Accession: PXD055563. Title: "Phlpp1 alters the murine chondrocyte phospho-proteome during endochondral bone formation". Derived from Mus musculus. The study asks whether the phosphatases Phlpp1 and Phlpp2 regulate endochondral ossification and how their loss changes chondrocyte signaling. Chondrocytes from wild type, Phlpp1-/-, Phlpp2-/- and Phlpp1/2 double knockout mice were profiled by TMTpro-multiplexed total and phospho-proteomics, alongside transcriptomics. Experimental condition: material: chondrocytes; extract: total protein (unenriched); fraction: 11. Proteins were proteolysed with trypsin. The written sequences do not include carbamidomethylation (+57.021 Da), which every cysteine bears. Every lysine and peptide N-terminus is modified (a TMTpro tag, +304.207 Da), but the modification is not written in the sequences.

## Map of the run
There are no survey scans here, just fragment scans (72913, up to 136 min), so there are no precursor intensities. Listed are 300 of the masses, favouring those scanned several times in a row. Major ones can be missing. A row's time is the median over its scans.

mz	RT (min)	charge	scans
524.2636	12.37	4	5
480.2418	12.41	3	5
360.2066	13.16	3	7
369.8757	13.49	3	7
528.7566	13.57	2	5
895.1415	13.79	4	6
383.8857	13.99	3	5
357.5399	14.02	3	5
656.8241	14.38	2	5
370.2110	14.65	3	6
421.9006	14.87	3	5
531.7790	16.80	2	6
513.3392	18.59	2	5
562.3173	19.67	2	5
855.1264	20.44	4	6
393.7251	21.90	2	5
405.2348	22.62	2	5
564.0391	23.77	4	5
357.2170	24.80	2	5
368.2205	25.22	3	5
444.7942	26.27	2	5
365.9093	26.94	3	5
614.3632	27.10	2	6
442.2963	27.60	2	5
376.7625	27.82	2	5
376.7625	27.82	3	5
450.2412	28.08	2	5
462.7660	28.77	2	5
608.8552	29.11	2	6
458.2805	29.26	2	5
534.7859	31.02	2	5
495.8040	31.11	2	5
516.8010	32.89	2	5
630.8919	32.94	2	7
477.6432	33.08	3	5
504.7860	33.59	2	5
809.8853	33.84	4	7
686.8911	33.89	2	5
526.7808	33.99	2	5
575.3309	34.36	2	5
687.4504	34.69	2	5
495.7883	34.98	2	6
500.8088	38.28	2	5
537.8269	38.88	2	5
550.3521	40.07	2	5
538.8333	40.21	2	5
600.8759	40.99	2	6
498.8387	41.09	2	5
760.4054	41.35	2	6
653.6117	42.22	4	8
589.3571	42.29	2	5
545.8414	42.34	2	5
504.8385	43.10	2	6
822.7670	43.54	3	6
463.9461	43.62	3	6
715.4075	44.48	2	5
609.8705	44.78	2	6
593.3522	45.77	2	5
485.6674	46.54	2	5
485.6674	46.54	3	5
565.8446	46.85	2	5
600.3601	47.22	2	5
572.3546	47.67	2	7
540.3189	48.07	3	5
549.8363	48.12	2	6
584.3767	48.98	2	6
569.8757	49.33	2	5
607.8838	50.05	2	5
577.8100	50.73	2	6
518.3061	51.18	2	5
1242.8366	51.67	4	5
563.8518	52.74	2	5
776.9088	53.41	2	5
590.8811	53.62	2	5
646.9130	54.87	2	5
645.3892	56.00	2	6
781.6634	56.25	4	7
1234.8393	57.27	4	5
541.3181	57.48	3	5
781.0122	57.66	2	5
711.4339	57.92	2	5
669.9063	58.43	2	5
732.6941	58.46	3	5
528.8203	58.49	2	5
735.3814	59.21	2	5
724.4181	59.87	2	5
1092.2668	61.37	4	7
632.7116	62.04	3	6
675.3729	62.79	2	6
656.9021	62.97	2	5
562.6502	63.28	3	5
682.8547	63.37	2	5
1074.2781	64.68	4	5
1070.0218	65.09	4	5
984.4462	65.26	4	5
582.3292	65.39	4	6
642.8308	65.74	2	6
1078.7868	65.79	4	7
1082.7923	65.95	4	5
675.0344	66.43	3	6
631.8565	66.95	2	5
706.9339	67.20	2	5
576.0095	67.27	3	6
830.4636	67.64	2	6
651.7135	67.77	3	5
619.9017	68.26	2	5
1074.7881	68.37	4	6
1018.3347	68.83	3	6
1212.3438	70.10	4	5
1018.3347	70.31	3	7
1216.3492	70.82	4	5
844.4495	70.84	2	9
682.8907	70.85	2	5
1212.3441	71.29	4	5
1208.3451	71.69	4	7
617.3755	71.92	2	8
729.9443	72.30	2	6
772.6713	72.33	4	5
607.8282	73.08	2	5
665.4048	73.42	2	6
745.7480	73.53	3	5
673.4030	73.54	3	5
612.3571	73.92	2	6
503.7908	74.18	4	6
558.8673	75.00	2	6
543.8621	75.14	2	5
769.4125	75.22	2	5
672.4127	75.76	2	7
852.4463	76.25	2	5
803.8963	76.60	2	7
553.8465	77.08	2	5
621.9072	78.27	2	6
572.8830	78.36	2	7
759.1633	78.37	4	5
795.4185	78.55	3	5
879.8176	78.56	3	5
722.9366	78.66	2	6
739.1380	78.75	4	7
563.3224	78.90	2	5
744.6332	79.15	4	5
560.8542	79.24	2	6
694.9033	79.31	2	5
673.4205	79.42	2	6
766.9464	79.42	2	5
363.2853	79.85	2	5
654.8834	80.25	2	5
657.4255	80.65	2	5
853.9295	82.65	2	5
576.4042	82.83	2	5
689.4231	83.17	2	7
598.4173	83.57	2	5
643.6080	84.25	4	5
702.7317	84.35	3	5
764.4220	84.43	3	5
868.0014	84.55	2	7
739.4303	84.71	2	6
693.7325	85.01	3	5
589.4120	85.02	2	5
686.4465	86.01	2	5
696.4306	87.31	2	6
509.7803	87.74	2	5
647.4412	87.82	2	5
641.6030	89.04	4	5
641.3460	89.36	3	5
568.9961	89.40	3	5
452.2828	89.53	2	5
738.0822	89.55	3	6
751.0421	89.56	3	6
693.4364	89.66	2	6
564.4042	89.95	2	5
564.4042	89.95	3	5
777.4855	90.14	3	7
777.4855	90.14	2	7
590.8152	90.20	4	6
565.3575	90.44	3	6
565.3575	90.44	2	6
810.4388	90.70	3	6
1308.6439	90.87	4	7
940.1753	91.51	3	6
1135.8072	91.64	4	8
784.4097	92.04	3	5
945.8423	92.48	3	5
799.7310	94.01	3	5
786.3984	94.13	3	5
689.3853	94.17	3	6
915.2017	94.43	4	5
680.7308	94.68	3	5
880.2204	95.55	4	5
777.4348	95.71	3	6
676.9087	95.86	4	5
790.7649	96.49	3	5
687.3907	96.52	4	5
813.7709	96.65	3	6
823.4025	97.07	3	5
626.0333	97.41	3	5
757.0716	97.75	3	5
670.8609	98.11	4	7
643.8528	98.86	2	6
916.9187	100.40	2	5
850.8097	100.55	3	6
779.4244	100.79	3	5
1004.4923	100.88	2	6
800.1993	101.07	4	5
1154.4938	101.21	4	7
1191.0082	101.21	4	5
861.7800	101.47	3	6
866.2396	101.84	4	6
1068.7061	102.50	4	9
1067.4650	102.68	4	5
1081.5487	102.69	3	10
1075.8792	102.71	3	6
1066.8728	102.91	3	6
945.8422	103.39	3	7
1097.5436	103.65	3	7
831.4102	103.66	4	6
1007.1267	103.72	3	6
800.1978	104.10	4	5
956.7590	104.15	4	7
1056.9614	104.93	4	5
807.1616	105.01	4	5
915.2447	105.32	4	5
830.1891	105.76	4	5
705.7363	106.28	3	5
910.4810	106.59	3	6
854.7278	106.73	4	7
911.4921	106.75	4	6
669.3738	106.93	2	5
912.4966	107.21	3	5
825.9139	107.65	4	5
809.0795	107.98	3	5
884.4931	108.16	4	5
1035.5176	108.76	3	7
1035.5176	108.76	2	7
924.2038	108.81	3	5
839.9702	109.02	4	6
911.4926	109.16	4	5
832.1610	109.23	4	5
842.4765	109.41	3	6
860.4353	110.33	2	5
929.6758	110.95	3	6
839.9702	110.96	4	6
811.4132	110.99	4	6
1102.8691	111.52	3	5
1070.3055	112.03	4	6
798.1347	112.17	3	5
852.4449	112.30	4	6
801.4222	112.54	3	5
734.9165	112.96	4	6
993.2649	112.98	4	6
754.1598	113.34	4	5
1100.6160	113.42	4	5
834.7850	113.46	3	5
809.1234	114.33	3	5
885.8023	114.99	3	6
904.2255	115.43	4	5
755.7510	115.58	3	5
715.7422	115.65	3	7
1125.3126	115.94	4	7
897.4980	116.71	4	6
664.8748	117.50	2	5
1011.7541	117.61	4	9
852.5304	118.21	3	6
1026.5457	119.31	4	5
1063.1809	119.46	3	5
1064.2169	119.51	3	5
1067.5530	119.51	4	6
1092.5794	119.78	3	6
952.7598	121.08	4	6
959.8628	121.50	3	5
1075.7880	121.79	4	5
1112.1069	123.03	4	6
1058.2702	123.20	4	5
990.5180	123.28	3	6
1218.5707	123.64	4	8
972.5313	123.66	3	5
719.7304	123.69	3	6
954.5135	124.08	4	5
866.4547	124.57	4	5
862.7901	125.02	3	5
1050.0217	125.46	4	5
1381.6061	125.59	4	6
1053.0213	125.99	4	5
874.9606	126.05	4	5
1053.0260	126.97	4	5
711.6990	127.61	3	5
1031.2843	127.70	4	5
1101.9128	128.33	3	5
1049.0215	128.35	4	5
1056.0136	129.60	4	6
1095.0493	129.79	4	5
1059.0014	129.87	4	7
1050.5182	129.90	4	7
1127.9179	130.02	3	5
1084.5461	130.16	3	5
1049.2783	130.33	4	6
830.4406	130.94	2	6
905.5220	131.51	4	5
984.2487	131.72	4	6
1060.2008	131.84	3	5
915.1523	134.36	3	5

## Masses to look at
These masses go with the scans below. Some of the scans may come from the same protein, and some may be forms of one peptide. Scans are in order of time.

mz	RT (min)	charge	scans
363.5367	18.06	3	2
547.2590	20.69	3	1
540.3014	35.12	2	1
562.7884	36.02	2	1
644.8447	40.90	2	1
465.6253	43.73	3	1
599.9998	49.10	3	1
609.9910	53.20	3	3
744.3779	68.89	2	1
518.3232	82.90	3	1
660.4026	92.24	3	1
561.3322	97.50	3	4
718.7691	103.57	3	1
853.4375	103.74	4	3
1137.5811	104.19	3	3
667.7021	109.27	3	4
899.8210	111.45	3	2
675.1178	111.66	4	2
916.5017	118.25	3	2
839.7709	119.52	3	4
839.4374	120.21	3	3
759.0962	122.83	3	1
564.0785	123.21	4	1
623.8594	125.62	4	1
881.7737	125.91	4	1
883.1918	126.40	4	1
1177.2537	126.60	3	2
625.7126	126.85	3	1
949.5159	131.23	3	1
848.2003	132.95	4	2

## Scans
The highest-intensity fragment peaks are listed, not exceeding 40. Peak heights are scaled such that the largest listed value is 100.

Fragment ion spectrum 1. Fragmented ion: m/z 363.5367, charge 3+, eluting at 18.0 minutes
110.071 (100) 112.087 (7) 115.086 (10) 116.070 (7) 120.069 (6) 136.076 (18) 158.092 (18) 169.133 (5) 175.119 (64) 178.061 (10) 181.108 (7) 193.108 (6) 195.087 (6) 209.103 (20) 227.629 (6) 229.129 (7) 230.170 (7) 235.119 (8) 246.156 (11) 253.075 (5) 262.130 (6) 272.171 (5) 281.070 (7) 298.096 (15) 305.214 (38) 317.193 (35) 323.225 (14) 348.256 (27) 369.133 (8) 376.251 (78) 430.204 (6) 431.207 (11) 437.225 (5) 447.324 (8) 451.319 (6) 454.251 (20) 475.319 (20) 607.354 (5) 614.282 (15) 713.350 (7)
Fragment assignments:
y1	175.119
y2	246.156
y3	317.193
y4	454.251
y4²⁺	227.629
y5	614.282
y6	713.350
b1	376.251
b2	475.319
y1-NH3	158.092
y2-NH3	229.129
y4-NH3	437.225
a1	348.256
a2	447.324
a3	607.354
int HA-CO	181.108
int HA	209.103
int CH	298.096
int CHA	369.133
immonium H	110.071
immonium R-NH3	112.087
whole tag	305.214
Call: AVCHAAR, probability 0.99

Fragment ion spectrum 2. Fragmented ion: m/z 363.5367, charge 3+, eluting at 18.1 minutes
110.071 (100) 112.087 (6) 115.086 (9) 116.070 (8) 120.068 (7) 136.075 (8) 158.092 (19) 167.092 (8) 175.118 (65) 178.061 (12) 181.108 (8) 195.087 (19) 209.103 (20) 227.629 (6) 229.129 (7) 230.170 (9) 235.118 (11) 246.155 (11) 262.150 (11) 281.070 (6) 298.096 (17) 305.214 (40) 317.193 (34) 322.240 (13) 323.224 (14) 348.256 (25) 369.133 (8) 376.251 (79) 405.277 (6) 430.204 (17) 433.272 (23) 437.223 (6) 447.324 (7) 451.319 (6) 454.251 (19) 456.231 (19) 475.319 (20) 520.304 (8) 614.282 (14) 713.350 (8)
Same precursor as scan 1 and at about the same time. The peaks in common include scan 1's b2, y1, y2, y3, y4, y4²⁺, y5 and y6.
Fragment assignments:
y1	175.118
y2	246.155
y3	317.193
y4	454.251
y4²⁺	227.629
y5	614.282
y6	713.350
b1	376.251
b2	475.319
y1-NH3	158.092
y2-NH3	229.129
y4-NH3	437.223
a1	348.256
a2	447.324
int HA-CO	181.108
int HA	209.103
int CH	298.096
int CHA	369.133
immonium H	110.071
immonium R-NH3	112.087
whole tag	305.214
Call: AVCHAAR, probability 0.99

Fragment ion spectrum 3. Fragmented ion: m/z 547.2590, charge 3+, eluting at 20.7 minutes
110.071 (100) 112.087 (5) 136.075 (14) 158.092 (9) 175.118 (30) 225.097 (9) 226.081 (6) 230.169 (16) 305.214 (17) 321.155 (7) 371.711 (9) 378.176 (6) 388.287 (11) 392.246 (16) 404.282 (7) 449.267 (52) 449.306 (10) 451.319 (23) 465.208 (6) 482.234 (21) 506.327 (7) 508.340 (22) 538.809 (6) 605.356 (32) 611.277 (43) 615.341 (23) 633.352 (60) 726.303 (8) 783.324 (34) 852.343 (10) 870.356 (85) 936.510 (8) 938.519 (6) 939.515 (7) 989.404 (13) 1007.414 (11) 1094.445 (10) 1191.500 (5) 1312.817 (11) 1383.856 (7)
Fragment assignments:
y1	175.118
y4	482.234
y5	611.277
y6	726.303
y7	783.324
y8	870.356
y9	1007.414
y10	1094.445
y11	1191.500
b1	392.246
b2	449.267
b4	633.352
y1-NH3	158.092
y2-NH3	321.155
y3-NH3	378.176
y4-NH3	465.208
y8-H2O	852.343
y9-H2O	989.404
b4-H2O	615.341
a4	605.356
int SH	225.097
immonium H	110.071
immonium R-NH3	112.087
immonium Y	136.075
whole tag	305.214
Call: SGPSHSGDESGYR, probability 0.99

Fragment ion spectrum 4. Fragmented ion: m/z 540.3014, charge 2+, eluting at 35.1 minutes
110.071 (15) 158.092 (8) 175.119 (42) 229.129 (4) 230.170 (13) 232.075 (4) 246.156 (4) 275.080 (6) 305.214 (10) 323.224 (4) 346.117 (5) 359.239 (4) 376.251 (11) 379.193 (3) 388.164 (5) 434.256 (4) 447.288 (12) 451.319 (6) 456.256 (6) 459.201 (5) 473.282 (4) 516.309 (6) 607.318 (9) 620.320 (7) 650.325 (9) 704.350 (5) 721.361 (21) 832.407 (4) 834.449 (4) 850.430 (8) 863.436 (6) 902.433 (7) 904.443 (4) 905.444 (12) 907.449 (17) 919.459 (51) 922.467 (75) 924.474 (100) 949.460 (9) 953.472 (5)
Fragment assignments:
y1	175.119
y2	246.156
y3	359.239
y4	473.282
y6	704.350
b1	376.251
b2	447.288
b3	607.318
b4	721.361
b5	834.449
y1-NH3	158.092
y2-NH3	229.129
y4-NH3	456.256
int ACN	346.117
int CNL	388.164
int ACNL	459.201
whole tag	305.214
Call: AACNLAR, probability 0.99

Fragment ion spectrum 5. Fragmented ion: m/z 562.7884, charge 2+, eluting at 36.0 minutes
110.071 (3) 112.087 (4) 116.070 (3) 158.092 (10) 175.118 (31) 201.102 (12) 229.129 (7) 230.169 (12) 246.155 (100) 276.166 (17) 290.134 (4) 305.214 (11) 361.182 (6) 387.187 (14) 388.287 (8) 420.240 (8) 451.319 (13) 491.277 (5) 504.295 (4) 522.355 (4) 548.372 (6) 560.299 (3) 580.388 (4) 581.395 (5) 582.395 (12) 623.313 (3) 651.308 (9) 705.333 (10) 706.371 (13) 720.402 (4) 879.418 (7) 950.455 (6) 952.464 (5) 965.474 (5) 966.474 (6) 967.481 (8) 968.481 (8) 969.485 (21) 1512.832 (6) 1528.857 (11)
Fragment assignments:
y1	175.118
y2	246.155
y3	361.182
y6	705.333
b1	420.240
b2	491.277
b3	651.308
b5	879.418
b6	950.455
y1-NH3	158.092
y2-NH3	229.129
a3	623.313
immonium R-NH3	112.087
whole tag	305.214
Call: DACLN[+0.9840]AR, probability 0.99

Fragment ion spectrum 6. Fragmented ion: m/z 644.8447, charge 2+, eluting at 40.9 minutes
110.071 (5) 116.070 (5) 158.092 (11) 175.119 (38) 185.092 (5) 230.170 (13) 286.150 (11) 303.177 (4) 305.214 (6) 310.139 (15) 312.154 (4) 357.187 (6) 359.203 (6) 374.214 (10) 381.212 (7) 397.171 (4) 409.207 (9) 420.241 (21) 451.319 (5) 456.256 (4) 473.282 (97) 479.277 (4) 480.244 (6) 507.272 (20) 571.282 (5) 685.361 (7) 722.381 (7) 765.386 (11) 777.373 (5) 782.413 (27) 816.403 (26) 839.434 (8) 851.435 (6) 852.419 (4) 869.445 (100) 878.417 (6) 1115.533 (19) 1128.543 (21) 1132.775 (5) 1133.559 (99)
Fragment assignments:
y1	175.119
y3	303.177
y4	374.214
y5	473.282
y7	685.361
y8	782.413
y9	869.445
b1	420.241
b2	507.272
b5	816.403
y1-NH3	158.092
y3-NH3	286.150
y4-NH3	357.187
y5-NH3	456.256
y6-NH3	571.282
y8-NH3	765.386
y9-H2O	851.435
y9-NH3	852.419
a2	479.277
int SP	185.092
int PPD	310.139
int PDV	312.154
int SPPD	397.171
int PPDV	409.207
int PPDVA	480.244
whole tag	305.214
Call: DSPPDVAGAR, probability 0.99

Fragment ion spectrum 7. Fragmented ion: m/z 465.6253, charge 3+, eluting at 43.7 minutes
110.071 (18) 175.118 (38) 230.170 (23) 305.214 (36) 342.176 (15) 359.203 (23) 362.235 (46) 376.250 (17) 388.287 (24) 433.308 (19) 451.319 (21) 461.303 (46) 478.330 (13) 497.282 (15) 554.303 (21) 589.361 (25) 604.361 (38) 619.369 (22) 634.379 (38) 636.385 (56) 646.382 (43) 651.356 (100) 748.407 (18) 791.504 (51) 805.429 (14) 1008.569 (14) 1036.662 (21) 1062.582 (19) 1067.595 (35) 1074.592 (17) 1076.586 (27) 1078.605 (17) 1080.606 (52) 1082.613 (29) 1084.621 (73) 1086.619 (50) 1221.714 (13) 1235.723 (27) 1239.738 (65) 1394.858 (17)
Fragment assignments:
y1	175.118
y3	359.203
y4	791.504
b1	376.250
b3	604.361
b4	1036.662
y3-NH3	342.176
parent	1394.858
whole tag	305.214
Call: ALDKPSR, probability 0.95

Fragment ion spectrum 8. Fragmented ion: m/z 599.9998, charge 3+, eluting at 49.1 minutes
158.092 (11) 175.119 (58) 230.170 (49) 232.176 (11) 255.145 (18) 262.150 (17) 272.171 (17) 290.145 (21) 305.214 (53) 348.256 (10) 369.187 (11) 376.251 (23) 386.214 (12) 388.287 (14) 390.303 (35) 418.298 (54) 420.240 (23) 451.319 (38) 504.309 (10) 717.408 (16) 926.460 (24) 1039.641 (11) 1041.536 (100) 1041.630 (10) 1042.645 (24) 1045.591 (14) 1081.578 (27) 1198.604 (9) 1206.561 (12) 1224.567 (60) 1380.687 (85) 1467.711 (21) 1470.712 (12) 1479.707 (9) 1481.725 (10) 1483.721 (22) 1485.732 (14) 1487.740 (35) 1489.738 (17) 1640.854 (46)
Fragment assignments:
y1	175.119
y2	290.145
y6	1081.578
y9	1380.687
b1	418.298
b4	717.408
y1-NH3	158.092
a1	390.303
whole tag	305.214
Call: LPSDTEKEDR, probability 0.90

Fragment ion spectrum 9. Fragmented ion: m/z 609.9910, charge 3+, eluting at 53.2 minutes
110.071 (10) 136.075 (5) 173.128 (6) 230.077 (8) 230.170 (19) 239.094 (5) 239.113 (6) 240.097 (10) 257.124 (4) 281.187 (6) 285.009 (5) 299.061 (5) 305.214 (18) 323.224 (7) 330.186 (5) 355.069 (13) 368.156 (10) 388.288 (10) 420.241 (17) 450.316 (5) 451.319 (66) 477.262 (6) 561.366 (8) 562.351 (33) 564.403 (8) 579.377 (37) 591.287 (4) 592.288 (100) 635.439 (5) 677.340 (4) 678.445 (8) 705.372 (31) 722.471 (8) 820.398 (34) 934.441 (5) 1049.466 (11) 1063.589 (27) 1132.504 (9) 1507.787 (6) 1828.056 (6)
Fragment assignments:
y1	451.319
y2	579.377
y3	678.445
b1	420.241
b2	477.262
b3	592.288
b4	705.372
b5	820.398
b6	934.441
b7	1049.466
y2-H2O	561.366
y2-NH3	562.351
b8-H2O	1132.504
int DN	230.077
whole tag	305.214
Call: N[+0.9840]GDIDNDTVQK, probability 0.99

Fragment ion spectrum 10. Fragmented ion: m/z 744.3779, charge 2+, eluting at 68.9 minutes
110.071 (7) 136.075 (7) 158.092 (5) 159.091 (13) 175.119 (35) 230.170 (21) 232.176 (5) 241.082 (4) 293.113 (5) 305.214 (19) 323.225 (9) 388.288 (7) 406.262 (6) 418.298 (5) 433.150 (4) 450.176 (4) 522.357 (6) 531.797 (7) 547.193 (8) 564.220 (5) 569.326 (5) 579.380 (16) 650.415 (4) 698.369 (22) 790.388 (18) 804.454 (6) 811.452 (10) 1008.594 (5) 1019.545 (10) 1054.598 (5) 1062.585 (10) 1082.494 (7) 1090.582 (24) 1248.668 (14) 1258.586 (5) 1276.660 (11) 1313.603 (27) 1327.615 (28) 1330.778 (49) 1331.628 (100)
Fragment assignments:
y1	175.119
y3	450.176
y4	564.220
y6	790.388
y8	1082.494
b1	406.262
b2	569.326
b3	698.369
b4	811.452
y1-NH3	158.092
y3-NH3	433.150
y4-NH3	547.193
immonium Y	136.075
whole tag	305.214
Call: TYELLNCDR, probability 0.99

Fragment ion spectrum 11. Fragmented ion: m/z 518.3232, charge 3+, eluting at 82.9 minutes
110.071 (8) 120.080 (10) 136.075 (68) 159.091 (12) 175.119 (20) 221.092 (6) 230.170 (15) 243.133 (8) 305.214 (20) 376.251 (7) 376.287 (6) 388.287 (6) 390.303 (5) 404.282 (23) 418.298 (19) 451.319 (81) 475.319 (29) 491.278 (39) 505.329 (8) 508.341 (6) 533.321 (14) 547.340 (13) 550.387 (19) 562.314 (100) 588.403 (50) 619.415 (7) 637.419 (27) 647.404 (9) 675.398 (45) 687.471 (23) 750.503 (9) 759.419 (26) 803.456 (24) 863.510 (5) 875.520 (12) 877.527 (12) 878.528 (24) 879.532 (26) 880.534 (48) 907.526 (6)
Fragment assignments:
y1	451.319
y2	550.387
y3	637.419
y4	750.503
b1	376.251
b2	491.278
b3	562.314
b4	675.398
b5	803.456
a4	647.404
whole tag	305.214
Call: ADALQLSVK, probability 0.99

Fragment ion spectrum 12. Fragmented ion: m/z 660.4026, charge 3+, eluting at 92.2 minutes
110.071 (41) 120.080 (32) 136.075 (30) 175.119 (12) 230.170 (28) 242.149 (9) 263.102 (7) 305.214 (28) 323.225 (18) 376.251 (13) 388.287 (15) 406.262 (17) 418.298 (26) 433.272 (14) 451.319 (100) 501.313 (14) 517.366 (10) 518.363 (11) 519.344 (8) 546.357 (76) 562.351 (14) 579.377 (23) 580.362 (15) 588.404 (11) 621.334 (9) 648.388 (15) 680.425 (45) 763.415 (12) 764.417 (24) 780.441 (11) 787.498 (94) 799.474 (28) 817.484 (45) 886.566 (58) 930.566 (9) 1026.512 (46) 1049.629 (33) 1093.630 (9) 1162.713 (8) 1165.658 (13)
Fragment assignments:
y1	451.319
y2	579.377
y3	680.425
y4	817.484
y5	930.566
y6	1093.630
b1	376.251
b2	433.272
b3	546.357
b5	787.498
b6	886.566
b7	1049.629
b8	1162.713
y2-NH3	562.351
y4-H2O	799.474
a3	518.363
int LQ	242.149
immonium H	110.071
immonium Y	136.075
whole tag	305.214
Call: AGLLQVYIHTQK, probability 0.99

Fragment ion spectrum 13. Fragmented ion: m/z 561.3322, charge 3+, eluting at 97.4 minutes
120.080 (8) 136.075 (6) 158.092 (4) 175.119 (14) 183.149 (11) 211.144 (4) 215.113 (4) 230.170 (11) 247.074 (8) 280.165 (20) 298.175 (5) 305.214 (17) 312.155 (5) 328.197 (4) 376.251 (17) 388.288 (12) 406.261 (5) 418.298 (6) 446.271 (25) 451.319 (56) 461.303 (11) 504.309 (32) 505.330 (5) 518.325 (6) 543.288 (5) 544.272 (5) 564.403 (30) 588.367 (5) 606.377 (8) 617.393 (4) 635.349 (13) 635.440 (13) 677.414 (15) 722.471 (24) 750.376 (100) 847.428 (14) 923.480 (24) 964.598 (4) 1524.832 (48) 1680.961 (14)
Fragment assignments:
y1	451.319
y2	564.403
y3	635.440
y4	722.471
b1	376.251
b2	504.309
b3	635.349
b4	750.376
b5	847.428
int PL-CO	183.149
int PL	211.144
int MD	247.074
int PLS-H2O	280.165
int PLS	298.175
whole tag	305.214
Call: AQMDPLSALK, probability 0.99

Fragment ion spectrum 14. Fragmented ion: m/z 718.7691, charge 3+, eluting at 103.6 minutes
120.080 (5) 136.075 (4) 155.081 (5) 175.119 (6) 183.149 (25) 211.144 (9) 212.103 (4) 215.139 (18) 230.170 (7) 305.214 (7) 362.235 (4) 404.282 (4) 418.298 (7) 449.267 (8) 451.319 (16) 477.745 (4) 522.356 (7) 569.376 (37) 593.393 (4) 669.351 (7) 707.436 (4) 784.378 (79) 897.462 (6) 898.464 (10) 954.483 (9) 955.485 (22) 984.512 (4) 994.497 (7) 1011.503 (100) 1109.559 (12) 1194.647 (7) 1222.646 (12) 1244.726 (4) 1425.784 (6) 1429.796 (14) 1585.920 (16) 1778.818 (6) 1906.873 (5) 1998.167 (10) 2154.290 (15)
Fragment assignments:
y1	175.119
y5	569.376
b1	404.282
b9	1244.726
b12	1585.920
parent	2154.290
whole tag	305.214
Call: VIAATNRVDILDPALLR, probability 0.90

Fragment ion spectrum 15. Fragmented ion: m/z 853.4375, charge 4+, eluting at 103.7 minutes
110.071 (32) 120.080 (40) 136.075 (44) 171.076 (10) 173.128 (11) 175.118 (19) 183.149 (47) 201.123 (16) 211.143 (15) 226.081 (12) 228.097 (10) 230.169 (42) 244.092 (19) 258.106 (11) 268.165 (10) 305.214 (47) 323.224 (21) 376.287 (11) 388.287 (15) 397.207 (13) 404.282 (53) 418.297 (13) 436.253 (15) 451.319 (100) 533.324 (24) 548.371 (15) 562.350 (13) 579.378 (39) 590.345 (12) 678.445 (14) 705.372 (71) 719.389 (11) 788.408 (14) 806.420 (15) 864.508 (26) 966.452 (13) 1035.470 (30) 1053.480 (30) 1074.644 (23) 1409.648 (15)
Fragment assignments:
y1	451.319
y2	579.378
y3	678.445
y5	864.508
y7	1074.644
b1	404.282
b2	533.324
b3	590.345
b4	705.372
b5	806.420
b6	966.452
b7	1053.480
b10	1409.648
b5-H2O	788.408
b7-H2O	1035.470
a1	376.287
a3	562.350
int SL-CO	173.128
int PI-CO	183.149
int SL	201.123
int PI	211.143
int NE-H2O	226.081
int NE	244.092
int PIG	268.165
int PIGE	397.207
immonium F	120.080
immonium Y	136.075
whole tag	305.214
Call: VEGDTCSLNEFSITGSTYAPIGEVQK, probability 0.99

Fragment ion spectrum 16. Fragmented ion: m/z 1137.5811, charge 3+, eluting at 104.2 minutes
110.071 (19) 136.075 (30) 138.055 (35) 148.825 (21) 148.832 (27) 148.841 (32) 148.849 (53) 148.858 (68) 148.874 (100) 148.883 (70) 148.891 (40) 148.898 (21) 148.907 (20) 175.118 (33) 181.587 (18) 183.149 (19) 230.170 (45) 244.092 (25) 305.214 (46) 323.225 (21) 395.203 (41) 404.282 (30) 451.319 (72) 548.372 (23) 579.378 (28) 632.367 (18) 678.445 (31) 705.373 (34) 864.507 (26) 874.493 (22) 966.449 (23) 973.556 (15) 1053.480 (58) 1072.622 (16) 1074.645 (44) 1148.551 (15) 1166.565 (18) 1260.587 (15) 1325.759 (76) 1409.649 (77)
Same neutral mass as scan 15, in a different charge state and at about the same time. Recurring here: scan 15's b6, b7, b10, y1, y2, y3, y5 and y7.
Fragment assignments:
y1	451.319
y2	579.378
y3	678.445
y5	864.507
y7	1074.645
b1	404.282
b4	705.373
b6	966.449
b7	1053.480
b8	1166.565
b10	1409.649
b8-H2O	1148.551
immonium Y	136.075
whole tag	305.214
Call: VEGDTCSLNEFSITGSTYAPIGEVQK, probability 0.90

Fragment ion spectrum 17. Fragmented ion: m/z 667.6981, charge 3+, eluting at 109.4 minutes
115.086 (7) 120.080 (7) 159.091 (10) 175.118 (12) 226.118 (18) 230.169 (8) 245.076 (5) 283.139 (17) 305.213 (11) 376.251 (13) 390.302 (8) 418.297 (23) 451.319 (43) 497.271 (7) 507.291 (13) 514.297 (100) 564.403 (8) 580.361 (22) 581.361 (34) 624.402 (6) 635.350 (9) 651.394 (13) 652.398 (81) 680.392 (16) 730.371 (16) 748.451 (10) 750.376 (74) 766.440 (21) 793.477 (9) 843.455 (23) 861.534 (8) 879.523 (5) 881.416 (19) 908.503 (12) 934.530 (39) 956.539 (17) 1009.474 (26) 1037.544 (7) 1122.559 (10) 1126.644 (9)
Fragment assignments:
y1	451.319
y2	580.361
y3	766.440
y4	879.523
b1	376.251
b2	507.291
b3	635.350
b4	750.376
b5	881.416
b6	1009.474
b7	1122.559
immonium W	159.091
whole tag	305.213
Call: AMQDMQLLWEK, probability 0.99
Probable co-eluting peptide: IFDIDEAEEAIK (3+, m/z 667.71): y2 564.403, b3 680.392, b4 793.477, b5 908.503, b6 1037.544

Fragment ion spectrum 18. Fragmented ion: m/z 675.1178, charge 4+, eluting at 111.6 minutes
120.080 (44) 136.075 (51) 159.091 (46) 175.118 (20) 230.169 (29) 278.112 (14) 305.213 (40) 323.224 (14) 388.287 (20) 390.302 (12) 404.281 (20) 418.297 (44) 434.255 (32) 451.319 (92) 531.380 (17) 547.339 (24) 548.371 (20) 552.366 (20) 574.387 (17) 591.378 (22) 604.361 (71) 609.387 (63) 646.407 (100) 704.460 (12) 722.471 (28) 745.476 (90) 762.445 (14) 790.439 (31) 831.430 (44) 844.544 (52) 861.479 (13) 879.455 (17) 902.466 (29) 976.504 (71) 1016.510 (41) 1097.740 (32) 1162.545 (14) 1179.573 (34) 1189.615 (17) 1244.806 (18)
Fragment assignments:
y1	451.319
y2	552.366
y3	609.387
y4	722.471
b1	434.255
b2	547.339
b3	604.361
b4	790.439
b5	861.479
b6	976.504
b9	1189.615
y3-H2O	591.378
y4-H2O	704.460
a4	762.445
immonium W	159.091
whole tag	305.213
Call: EIGWADVGGWTGQGGSILGTK, probability 0.99

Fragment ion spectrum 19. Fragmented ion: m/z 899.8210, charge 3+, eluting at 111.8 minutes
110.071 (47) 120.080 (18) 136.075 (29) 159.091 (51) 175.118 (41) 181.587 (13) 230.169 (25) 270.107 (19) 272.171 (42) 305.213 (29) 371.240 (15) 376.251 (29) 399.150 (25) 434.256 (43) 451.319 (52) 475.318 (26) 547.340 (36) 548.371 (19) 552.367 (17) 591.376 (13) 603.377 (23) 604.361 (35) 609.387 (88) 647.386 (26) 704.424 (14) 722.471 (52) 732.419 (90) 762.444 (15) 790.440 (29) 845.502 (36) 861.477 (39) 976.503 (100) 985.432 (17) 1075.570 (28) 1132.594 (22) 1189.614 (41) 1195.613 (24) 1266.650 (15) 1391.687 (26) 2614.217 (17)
The same neutral mass as scan 18, in a different charge state and at about the same time. Shared peaks include scan 18's b4, b5, b6, b9, y1, y2, y3 and y4.
Fragment assignments:
y1	451.319
y2	552.367
y3	609.387
y4	722.471
b1	434.256
b2	547.340
b3	604.361
b4	790.440
b5	861.477
b6	976.503
b7	1075.570
b8	1132.594
b9	1189.614
y3-H2O	591.376
a4	762.444
immonium W	159.091
whole tag	305.213
Call: EIGWADVGGWTGQGGSILGTK, probability 0.99

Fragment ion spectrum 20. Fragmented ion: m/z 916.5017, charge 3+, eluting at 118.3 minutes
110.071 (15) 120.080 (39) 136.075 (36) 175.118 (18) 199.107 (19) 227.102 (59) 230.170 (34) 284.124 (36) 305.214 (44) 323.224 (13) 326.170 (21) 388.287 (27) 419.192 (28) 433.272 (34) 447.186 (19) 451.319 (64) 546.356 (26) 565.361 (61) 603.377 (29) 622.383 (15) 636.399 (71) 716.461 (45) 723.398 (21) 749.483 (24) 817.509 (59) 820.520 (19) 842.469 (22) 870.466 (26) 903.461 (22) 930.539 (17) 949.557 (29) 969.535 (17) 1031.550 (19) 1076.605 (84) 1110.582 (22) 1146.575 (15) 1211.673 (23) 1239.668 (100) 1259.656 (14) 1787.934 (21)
Fragment assignments:
y1	451.319
y2	565.361
y3	636.399
y4	749.483
y5	820.520
y6	949.557
b1	433.272
b2	546.356
b3	603.377
b4	716.461
b5	817.509
b7	1076.605
b8	1239.668
b6-H2O	930.539
a8	1211.673
int PE-CO	199.107
int PE	227.102
int PEG	284.124
int YPEG	447.186
immonium Y	136.075
whole tag	305.214
Call: QLGLTMQYPEGYLEALANK, probability 0.99

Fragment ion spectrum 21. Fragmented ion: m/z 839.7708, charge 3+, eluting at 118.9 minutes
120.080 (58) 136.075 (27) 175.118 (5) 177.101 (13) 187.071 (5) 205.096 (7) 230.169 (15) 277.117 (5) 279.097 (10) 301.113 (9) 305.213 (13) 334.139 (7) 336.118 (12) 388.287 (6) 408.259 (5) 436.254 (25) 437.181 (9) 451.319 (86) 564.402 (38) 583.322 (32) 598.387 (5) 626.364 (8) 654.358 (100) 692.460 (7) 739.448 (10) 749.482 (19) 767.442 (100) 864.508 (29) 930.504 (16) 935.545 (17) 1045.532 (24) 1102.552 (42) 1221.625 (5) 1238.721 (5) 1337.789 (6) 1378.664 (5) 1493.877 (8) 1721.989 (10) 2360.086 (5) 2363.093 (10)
Fragment assignments:
y1	451.319
y2	564.402
y3	692.460
y4	749.482
y5	864.508
y6	935.545
b1	436.254
b2	583.322
b3	654.358
b4	767.442
b5	930.504
b6	1045.532
b7	1102.552
b9	1378.664
a1	408.259
a3	626.364
a4	739.448
int GF-CO	177.101
int EG	187.071
int GF	205.096
int FE	277.117
int YD	279.097
int N[+0.9840]GQ	301.113
int GFE	334.139
int YDG	336.118
immonium F	120.080
immonium Y	136.075
whole tag	305.213
Call: MFAIYDGFEGFAN[+0.9840]GQIK, probability 0.99

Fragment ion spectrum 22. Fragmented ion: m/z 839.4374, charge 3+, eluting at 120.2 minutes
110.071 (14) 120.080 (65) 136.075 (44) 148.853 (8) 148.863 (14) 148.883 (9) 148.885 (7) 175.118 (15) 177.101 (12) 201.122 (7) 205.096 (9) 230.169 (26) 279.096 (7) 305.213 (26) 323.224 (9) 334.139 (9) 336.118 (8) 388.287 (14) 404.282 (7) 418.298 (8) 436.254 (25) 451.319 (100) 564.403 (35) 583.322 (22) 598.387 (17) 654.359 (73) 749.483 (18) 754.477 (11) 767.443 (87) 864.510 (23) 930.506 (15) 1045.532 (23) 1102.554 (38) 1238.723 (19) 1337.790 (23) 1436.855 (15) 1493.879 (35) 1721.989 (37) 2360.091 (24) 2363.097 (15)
Relative to scan 21, the neutral mass is about 1.00 Da lighter. Shared peaks include scan 21's b3, b4, b5, b6, b7, y1, y2 and y4.
Fragment assignments:
y1	451.319
y2	564.403
y4	749.483
b1	436.254
b2	583.322
b3	654.359
b4	767.443
b5	930.506
b6	1045.532
b7	1102.554
int GF-CO	177.101
int GF	205.096
int YD	279.096
int GFE	334.139
int YDG	336.118
immonium F	120.080
immonium Y	136.075
whole tag	305.213
Call: MFAIYDGFEGFANGQIK, probability 0.90

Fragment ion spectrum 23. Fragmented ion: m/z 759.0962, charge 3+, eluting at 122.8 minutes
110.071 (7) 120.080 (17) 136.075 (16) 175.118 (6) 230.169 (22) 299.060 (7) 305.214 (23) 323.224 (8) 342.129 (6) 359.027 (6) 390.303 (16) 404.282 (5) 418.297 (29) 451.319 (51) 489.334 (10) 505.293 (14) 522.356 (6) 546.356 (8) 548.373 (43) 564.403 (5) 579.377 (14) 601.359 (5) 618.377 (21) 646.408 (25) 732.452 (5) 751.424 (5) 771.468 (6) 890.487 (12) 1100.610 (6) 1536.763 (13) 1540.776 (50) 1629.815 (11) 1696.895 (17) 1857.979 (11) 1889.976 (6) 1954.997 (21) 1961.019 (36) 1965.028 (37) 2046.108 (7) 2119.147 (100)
Fragment assignments:
y1	451.319
y2	522.356
y3	579.377
y15	1857.979
b1	418.297
b2	489.334
b3	546.356
b5	771.468
b13	1696.895
a1	390.303
immonium F	120.080
whole tag	305.214
Call: LAGPQLVQMFIGDGAK and a sodium ion in place of a proton (+21.982 Da), position not fixed by the fragments, probability 0.40 / other, probability 0.60

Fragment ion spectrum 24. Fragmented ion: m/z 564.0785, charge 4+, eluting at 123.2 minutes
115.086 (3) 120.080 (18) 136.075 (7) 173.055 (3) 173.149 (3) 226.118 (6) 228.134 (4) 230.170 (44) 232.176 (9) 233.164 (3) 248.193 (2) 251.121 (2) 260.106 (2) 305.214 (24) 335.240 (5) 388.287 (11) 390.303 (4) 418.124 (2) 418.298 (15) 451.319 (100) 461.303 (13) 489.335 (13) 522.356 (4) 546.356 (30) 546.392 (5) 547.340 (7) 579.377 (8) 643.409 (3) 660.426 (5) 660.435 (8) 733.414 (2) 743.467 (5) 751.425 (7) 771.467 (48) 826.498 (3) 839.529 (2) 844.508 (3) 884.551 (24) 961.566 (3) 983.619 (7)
Fragment assignments:
y1	451.319
y2	522.356
y3	579.377
y5	751.425
b1	418.298
b2	489.335
b3	546.356
b4	643.409
b5	771.467
b6	884.551
b7	983.619
y5-H2O	733.414
a1	390.303
a5	743.467
int GD	173.055
int PQ	226.118
int VQ	228.134
int QM	260.106
immonium F	120.080
whole tag	305.214
Call: LAGPQLVQMFIGDGAK, probability 0.99

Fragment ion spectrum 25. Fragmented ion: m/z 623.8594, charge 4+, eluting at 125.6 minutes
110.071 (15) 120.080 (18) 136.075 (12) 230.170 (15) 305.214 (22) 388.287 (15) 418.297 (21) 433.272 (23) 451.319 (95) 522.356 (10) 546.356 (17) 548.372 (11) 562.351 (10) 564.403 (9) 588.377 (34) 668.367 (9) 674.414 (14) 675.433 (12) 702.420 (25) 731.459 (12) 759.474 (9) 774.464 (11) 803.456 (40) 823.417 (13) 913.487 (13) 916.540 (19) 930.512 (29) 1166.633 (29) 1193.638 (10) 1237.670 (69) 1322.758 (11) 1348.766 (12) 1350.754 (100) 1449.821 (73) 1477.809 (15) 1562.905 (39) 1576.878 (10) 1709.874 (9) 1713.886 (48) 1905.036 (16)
Fragment assignments:
y1	451.319
y2	588.377
y3	702.420
y5	930.512
y10	1477.809
y11	1576.878
b1	433.272
b2	546.356
b3	674.414
b4	803.456
b5	916.540
b7	1166.633
b8	1237.670
b9	1350.754
b10	1449.821
b11	1562.905
b14	1905.036
y5-NH3	913.487
a9	1322.758
immonium H	110.071
whole tag	305.214
Call: QIQELVEAIVLPMNHK with a sodium ion in place of a proton (+21.982 Da); the site is not settled, probability 0.90

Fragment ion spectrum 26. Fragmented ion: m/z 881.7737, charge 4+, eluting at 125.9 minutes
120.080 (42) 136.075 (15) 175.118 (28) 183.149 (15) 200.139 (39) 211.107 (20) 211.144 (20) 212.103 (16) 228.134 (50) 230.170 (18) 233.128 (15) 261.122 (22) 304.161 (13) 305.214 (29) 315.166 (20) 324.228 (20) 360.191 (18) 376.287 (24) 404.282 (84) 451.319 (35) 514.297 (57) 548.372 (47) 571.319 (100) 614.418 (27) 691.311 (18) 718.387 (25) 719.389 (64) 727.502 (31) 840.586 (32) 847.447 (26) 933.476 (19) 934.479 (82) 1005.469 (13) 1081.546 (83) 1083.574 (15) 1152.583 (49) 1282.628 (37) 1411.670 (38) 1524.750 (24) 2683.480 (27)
Fragment assignments:
y1	451.319
y2	548.372
b1	404.282
b3	614.418
b4	727.502
b5	840.586
a1	376.287
int PLL	324.228
whole tag	305.214
Call: VPLLLPNVSALESQIEMGNIVKPK with a sodium ion in place of a proton (+21.982 Da); the site is not settled, probability 0.40 / other, probability 0.60

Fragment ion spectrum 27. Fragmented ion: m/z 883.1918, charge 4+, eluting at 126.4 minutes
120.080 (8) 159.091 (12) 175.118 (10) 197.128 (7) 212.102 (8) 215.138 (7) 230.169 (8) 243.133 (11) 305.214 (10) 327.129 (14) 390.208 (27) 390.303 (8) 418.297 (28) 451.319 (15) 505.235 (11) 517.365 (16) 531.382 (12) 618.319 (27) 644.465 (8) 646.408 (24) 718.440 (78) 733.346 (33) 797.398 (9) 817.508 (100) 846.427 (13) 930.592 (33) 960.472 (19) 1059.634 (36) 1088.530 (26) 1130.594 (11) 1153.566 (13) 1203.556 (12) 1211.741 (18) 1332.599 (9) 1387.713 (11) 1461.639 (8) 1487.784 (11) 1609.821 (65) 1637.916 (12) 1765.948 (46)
Fragment assignments:
y1	175.118
y3	390.208
y4	505.235
y5	618.319
y6	733.346
y7	846.427
y8	960.472
y10	1088.530
y11	1203.556
y12	1332.599
y13	1461.639
b1	418.297
b2	517.365
b4	718.440
b5	817.508
b6	930.592
b7	1059.634
a1	390.303
int PN	212.102
int IE-CO	215.138
int IE	243.133
int DPN	327.129
whole tag	305.214
Call: LVSNVIELLDVDPNDQEEDGANIDLDSQR, probability 0.99

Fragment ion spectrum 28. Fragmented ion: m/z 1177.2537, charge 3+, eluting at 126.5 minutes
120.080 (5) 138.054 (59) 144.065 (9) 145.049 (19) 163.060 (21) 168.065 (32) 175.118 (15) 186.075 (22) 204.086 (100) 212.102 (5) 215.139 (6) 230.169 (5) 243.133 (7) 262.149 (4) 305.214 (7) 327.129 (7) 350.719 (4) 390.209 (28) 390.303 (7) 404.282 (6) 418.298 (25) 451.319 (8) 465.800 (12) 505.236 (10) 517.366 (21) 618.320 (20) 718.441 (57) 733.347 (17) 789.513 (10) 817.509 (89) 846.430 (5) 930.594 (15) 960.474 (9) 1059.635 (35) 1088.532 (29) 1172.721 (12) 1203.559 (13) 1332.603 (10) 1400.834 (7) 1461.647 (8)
Same neutral mass as scan 27, in a different charge state and at about the same time. The peaks in common include that scan's y5, y6, y7, y8, y10, y11, y12 and y13.
Fragment assignments:
y1	175.118
y3	390.209
y4	505.236
y5	618.320
y6	733.347
y7	846.430
y8	960.474
y10	1088.532
y11	1203.559
y12	1332.603
y13	1461.647
b1	418.298
b2	517.366
b4	718.441
b5	817.509
b6	930.594
b7	1059.635
b8	1172.721
b10	1400.834
a1	390.303
a5	789.513
int PN	212.102
int IE-CO	215.139
int IE	243.133
int DPN	327.129
whole tag	305.214
Call: LVSNVIELLDVDPNDQEEDGANIDLDSQR, probability 0.99

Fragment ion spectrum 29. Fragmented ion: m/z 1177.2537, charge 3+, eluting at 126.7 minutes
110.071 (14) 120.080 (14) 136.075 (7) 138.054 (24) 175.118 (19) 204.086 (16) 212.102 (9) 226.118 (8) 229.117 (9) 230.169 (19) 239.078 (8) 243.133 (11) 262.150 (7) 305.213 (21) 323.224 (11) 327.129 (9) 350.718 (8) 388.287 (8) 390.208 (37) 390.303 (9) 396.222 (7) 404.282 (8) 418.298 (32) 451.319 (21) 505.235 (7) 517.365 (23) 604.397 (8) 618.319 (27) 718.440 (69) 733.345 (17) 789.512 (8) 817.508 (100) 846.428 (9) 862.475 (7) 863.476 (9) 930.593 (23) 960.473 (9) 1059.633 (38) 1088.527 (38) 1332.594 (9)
Same precursor as scan 28 and at about the same time. The peaks in common include that scan's y3, y4, y5, y6, y7, y8, y10 and y12.
Fragment assignments:
y1	175.118
y3	390.208
y4	505.235
y5	618.319
y6	733.345
y7	846.428
y8	960.473
y10	1088.527
y12	1332.594
b1	418.298
b2	517.365
b3	604.397
b4	718.440
b5	817.508
b6	930.593
b7	1059.633
a1	390.303
a5	789.512
int PN	212.102
int LD	229.117
int IE	243.133
int DPN	327.129
whole tag	305.213
Call: LVSNVIELLDVDPNDQEEDGANIDLDSQR, probability 0.99

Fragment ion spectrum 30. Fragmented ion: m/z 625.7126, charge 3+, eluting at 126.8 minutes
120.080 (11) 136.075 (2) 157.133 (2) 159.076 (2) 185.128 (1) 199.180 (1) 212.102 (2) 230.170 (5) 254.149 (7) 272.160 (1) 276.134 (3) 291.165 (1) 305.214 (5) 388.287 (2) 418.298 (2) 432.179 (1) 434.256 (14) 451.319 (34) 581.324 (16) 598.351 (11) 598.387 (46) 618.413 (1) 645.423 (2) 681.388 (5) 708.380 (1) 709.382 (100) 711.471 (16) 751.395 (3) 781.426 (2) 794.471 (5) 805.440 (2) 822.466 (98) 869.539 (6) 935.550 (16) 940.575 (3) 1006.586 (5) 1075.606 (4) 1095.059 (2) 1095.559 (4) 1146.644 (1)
Fragment assignments:
y1	451.319
y2	598.387
y3	711.471
y5	869.539
y6	940.575
b1	434.256
b2	581.324
b3	709.382
b4	822.466
b5	935.550
b6	1006.586
b4-NH3	805.440
b7-H2O	1075.606
b8-H2O	1146.644
a3	681.388
a4	794.471
int LA-CO	157.133
int AS	159.076
int LA	185.128
int LAS-H2O	254.149
int LAS	272.160
int FQ	276.134
immonium F	120.080
whole tag	305.214
Call: EFQLLASALFK, probability 0.99

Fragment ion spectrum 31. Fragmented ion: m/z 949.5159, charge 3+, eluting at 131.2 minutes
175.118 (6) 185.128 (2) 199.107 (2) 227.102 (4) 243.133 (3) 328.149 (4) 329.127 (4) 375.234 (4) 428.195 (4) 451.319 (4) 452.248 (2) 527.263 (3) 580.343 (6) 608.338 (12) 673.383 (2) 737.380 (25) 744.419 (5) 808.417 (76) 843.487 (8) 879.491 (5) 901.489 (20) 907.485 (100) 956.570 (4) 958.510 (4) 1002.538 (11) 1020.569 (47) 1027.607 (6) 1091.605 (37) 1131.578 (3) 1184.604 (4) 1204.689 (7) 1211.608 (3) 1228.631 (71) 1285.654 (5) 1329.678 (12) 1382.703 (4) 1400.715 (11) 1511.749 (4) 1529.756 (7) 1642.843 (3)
Fragment assignments:
y1	175.118
y3	375.234
y8	901.489
y9	1002.538
y10	1131.578
y11	1228.631
y12	1329.678
y13	1400.715
y14	1529.756
y15	1642.843
b1	452.248
b3	608.338
b4	737.380
b5	808.417
b6	907.485
b7	1020.569
b8	1091.605
b9	1204.689
y11-NH3	1211.608
y13-H2O	1382.703
y14-H2O	1511.749
b4-CH4SO	673.383
b5-CH4SO	744.419
b6-CH4SO	843.487
b7-CH4SO	956.570
b8-CH4SO	1027.607
a3	580.343
a6	879.491
int IA	185.128
int TP	199.107
int PE	227.102
int LE	243.133
int TPE	328.149
int PAC	329.127
int PACV	428.195
int PACVV	527.263
Call: M[+15.9949]GVEAVIALLEATPETPACVVSLR, probability 0.99

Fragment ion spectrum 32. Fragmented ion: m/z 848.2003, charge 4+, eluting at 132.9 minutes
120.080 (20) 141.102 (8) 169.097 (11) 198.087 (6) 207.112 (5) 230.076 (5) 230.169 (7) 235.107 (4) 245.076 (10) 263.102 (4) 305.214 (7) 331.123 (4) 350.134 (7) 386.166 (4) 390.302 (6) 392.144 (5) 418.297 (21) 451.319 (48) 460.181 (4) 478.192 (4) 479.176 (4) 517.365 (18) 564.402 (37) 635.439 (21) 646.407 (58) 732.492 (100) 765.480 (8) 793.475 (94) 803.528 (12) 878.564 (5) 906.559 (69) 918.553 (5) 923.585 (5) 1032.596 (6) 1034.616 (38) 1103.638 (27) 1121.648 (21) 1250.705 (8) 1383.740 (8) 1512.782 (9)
Fragment assignments:
y1	451.319
y2	564.402
y3	635.439
y4	732.492
y5	803.528
y6	918.553
y7	1032.596
b1	418.297
b2	517.365
b3	646.407
b4	793.475
b5	906.559
b6	1034.616
b7	1121.648
b9	1383.740
b10	1512.782
b7-H2O	1103.638
b8-H2O	1250.705
a1	390.302
a4	765.480
a5	878.564
int AP-CO	141.102
int AP	169.097
int SF-CO	207.112
int ND	230.076
int SF	235.107
int DE	245.076
int FD	263.102
int TGDG	331.123
int SFD	350.134
int DGVN	386.166
int FDE	392.144
int QSFD	478.192
int SFDE	479.176
immonium F	120.080
whole tag	305.214
Call: IVEFLQSFDEITAMTGDGVNDAPALK, probability 0.99

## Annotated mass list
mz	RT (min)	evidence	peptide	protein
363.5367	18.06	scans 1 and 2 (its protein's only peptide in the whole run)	AVCHAAR	Toe1 (rests on one peptide)
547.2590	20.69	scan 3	SGPSHSGDESGYR	Pphln1
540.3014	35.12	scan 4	AACNLAR	Pfkp
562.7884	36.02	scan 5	DACLN[+0.9840]AR	Atp2a2
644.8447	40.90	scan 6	DSPPDVAGAR	Rars2
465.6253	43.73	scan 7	ALDKPSR	Pphln1
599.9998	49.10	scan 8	LPSDTEKEDR	Rtn4
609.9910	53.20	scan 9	N[+0.9840]GDIDNDTVQK	Pfkp
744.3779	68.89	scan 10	TYELLNCDR	Emg1
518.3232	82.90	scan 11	ADALQLSVK	Jmjd6
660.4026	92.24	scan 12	AGLLQVYIHTQK	Emg1
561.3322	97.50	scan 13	AQMDPLSALK	Mkln1
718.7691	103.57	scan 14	VIAATNRVDILDPALLR	Psmc3
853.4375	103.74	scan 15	VEGDTCSLNEFSITGSTYAPIGEVQK	Atp2a2
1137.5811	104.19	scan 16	VEGDTCSLNEFSITGSTYAPIGEVQK	Atp2a2
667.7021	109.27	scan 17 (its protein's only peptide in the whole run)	AMQDMQLLWEK	Sugp1 (rests on one peptide)
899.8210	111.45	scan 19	EIGWADVGGWTGQGGSILGTK	Pfkp
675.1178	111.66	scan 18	EIGWADVGGWTGQGGSILGTK	Pfkp
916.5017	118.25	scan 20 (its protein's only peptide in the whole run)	QLGLTMQYPEGYLEALANK	Uhrf1 (rests on one peptide)
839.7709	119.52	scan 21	MFAIYDGFEGFAN[+0.9840]GQIK	Pfkp
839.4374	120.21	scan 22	MFAIYDGFEGFANGQIK	Pfkp
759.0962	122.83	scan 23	LAGPQLVQMFIGDGAK + a sodium ion in place of a proton (+21.982 Da) (site open) (only a guess)	Psmc3, if the peptide is right
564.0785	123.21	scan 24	LAGPQLVQMFIGDGAK	Psmc3
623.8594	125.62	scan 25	QIQELVEAIVLPMNHK with a sodium ion in place of a proton (+21.982 Da) (unlocalised)	Psmc3
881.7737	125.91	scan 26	VPLLLPNVSALESQIEMGNIVKPK with a sodium ion in place of a proton (+21.982 Da) (unlocalised) (only a guess)	Rtn4, if the peptide is right
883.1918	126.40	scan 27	LVSNVIELLDVDPNDQEEDGANIDLDSQR	Psmc3
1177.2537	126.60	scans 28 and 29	LVSNVIELLDVDPNDQEEDGANIDLDSQR	Psmc3
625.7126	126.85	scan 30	EFQLLASALFK	Mkln1
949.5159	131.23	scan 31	M[+15.9949]GVEAVIALLEATPETPACVVSLR	Pfkp
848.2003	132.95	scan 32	IVEFLQSFDEITAMTGDGVNDAPALK	Atp2a2

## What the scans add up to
- Scans 3 and 7: 2 peptides of Periphilin-1 (Pphln1, Q8K2H1). These scans cover residues 87-99 and 231-237 of its 381 residues.
- Scans 4, 9, 18, 19, 21, 22 and 31: 5 peptides of ATP-dependent 6-phosphofructokinase, platelet type (Pfkp, Q9WUA3). These scans cover residues 109-115, 150-160, 324-347 and 442-479 of its 784 residues.
- Scans 5, 15, 16 and 32: 3 peptides of Sarcoplasmic/endoplasmic reticulum calcium ATPase 2 (Atp2a2, O55143). These scans cover residues 372-397, 667-673 and 686-711 of its 1044 residues.
- Scans 10 and 12: 2 peptides of Ribosomal RNA small subunit methyltransferase NEP1 (Emg1, O35130). These scans cover residues 60-68 and 103-114 of its 244 residues.
- Scans 13 and 30: 2 peptides of Muskelin (Mkln1, O89050). These scans cover residues 648-657 and 677-687 of its 735 residues.
- Scans 14, 24, 25, 27, 28 and 29: 4 peptides of 26S proteasome regulatory subunit 6A (Psmc3, O88685). These scans cover residues 92-120, 197-212, 254-269 and 331-347 of its 442 residues. Scan 23 may belong here too.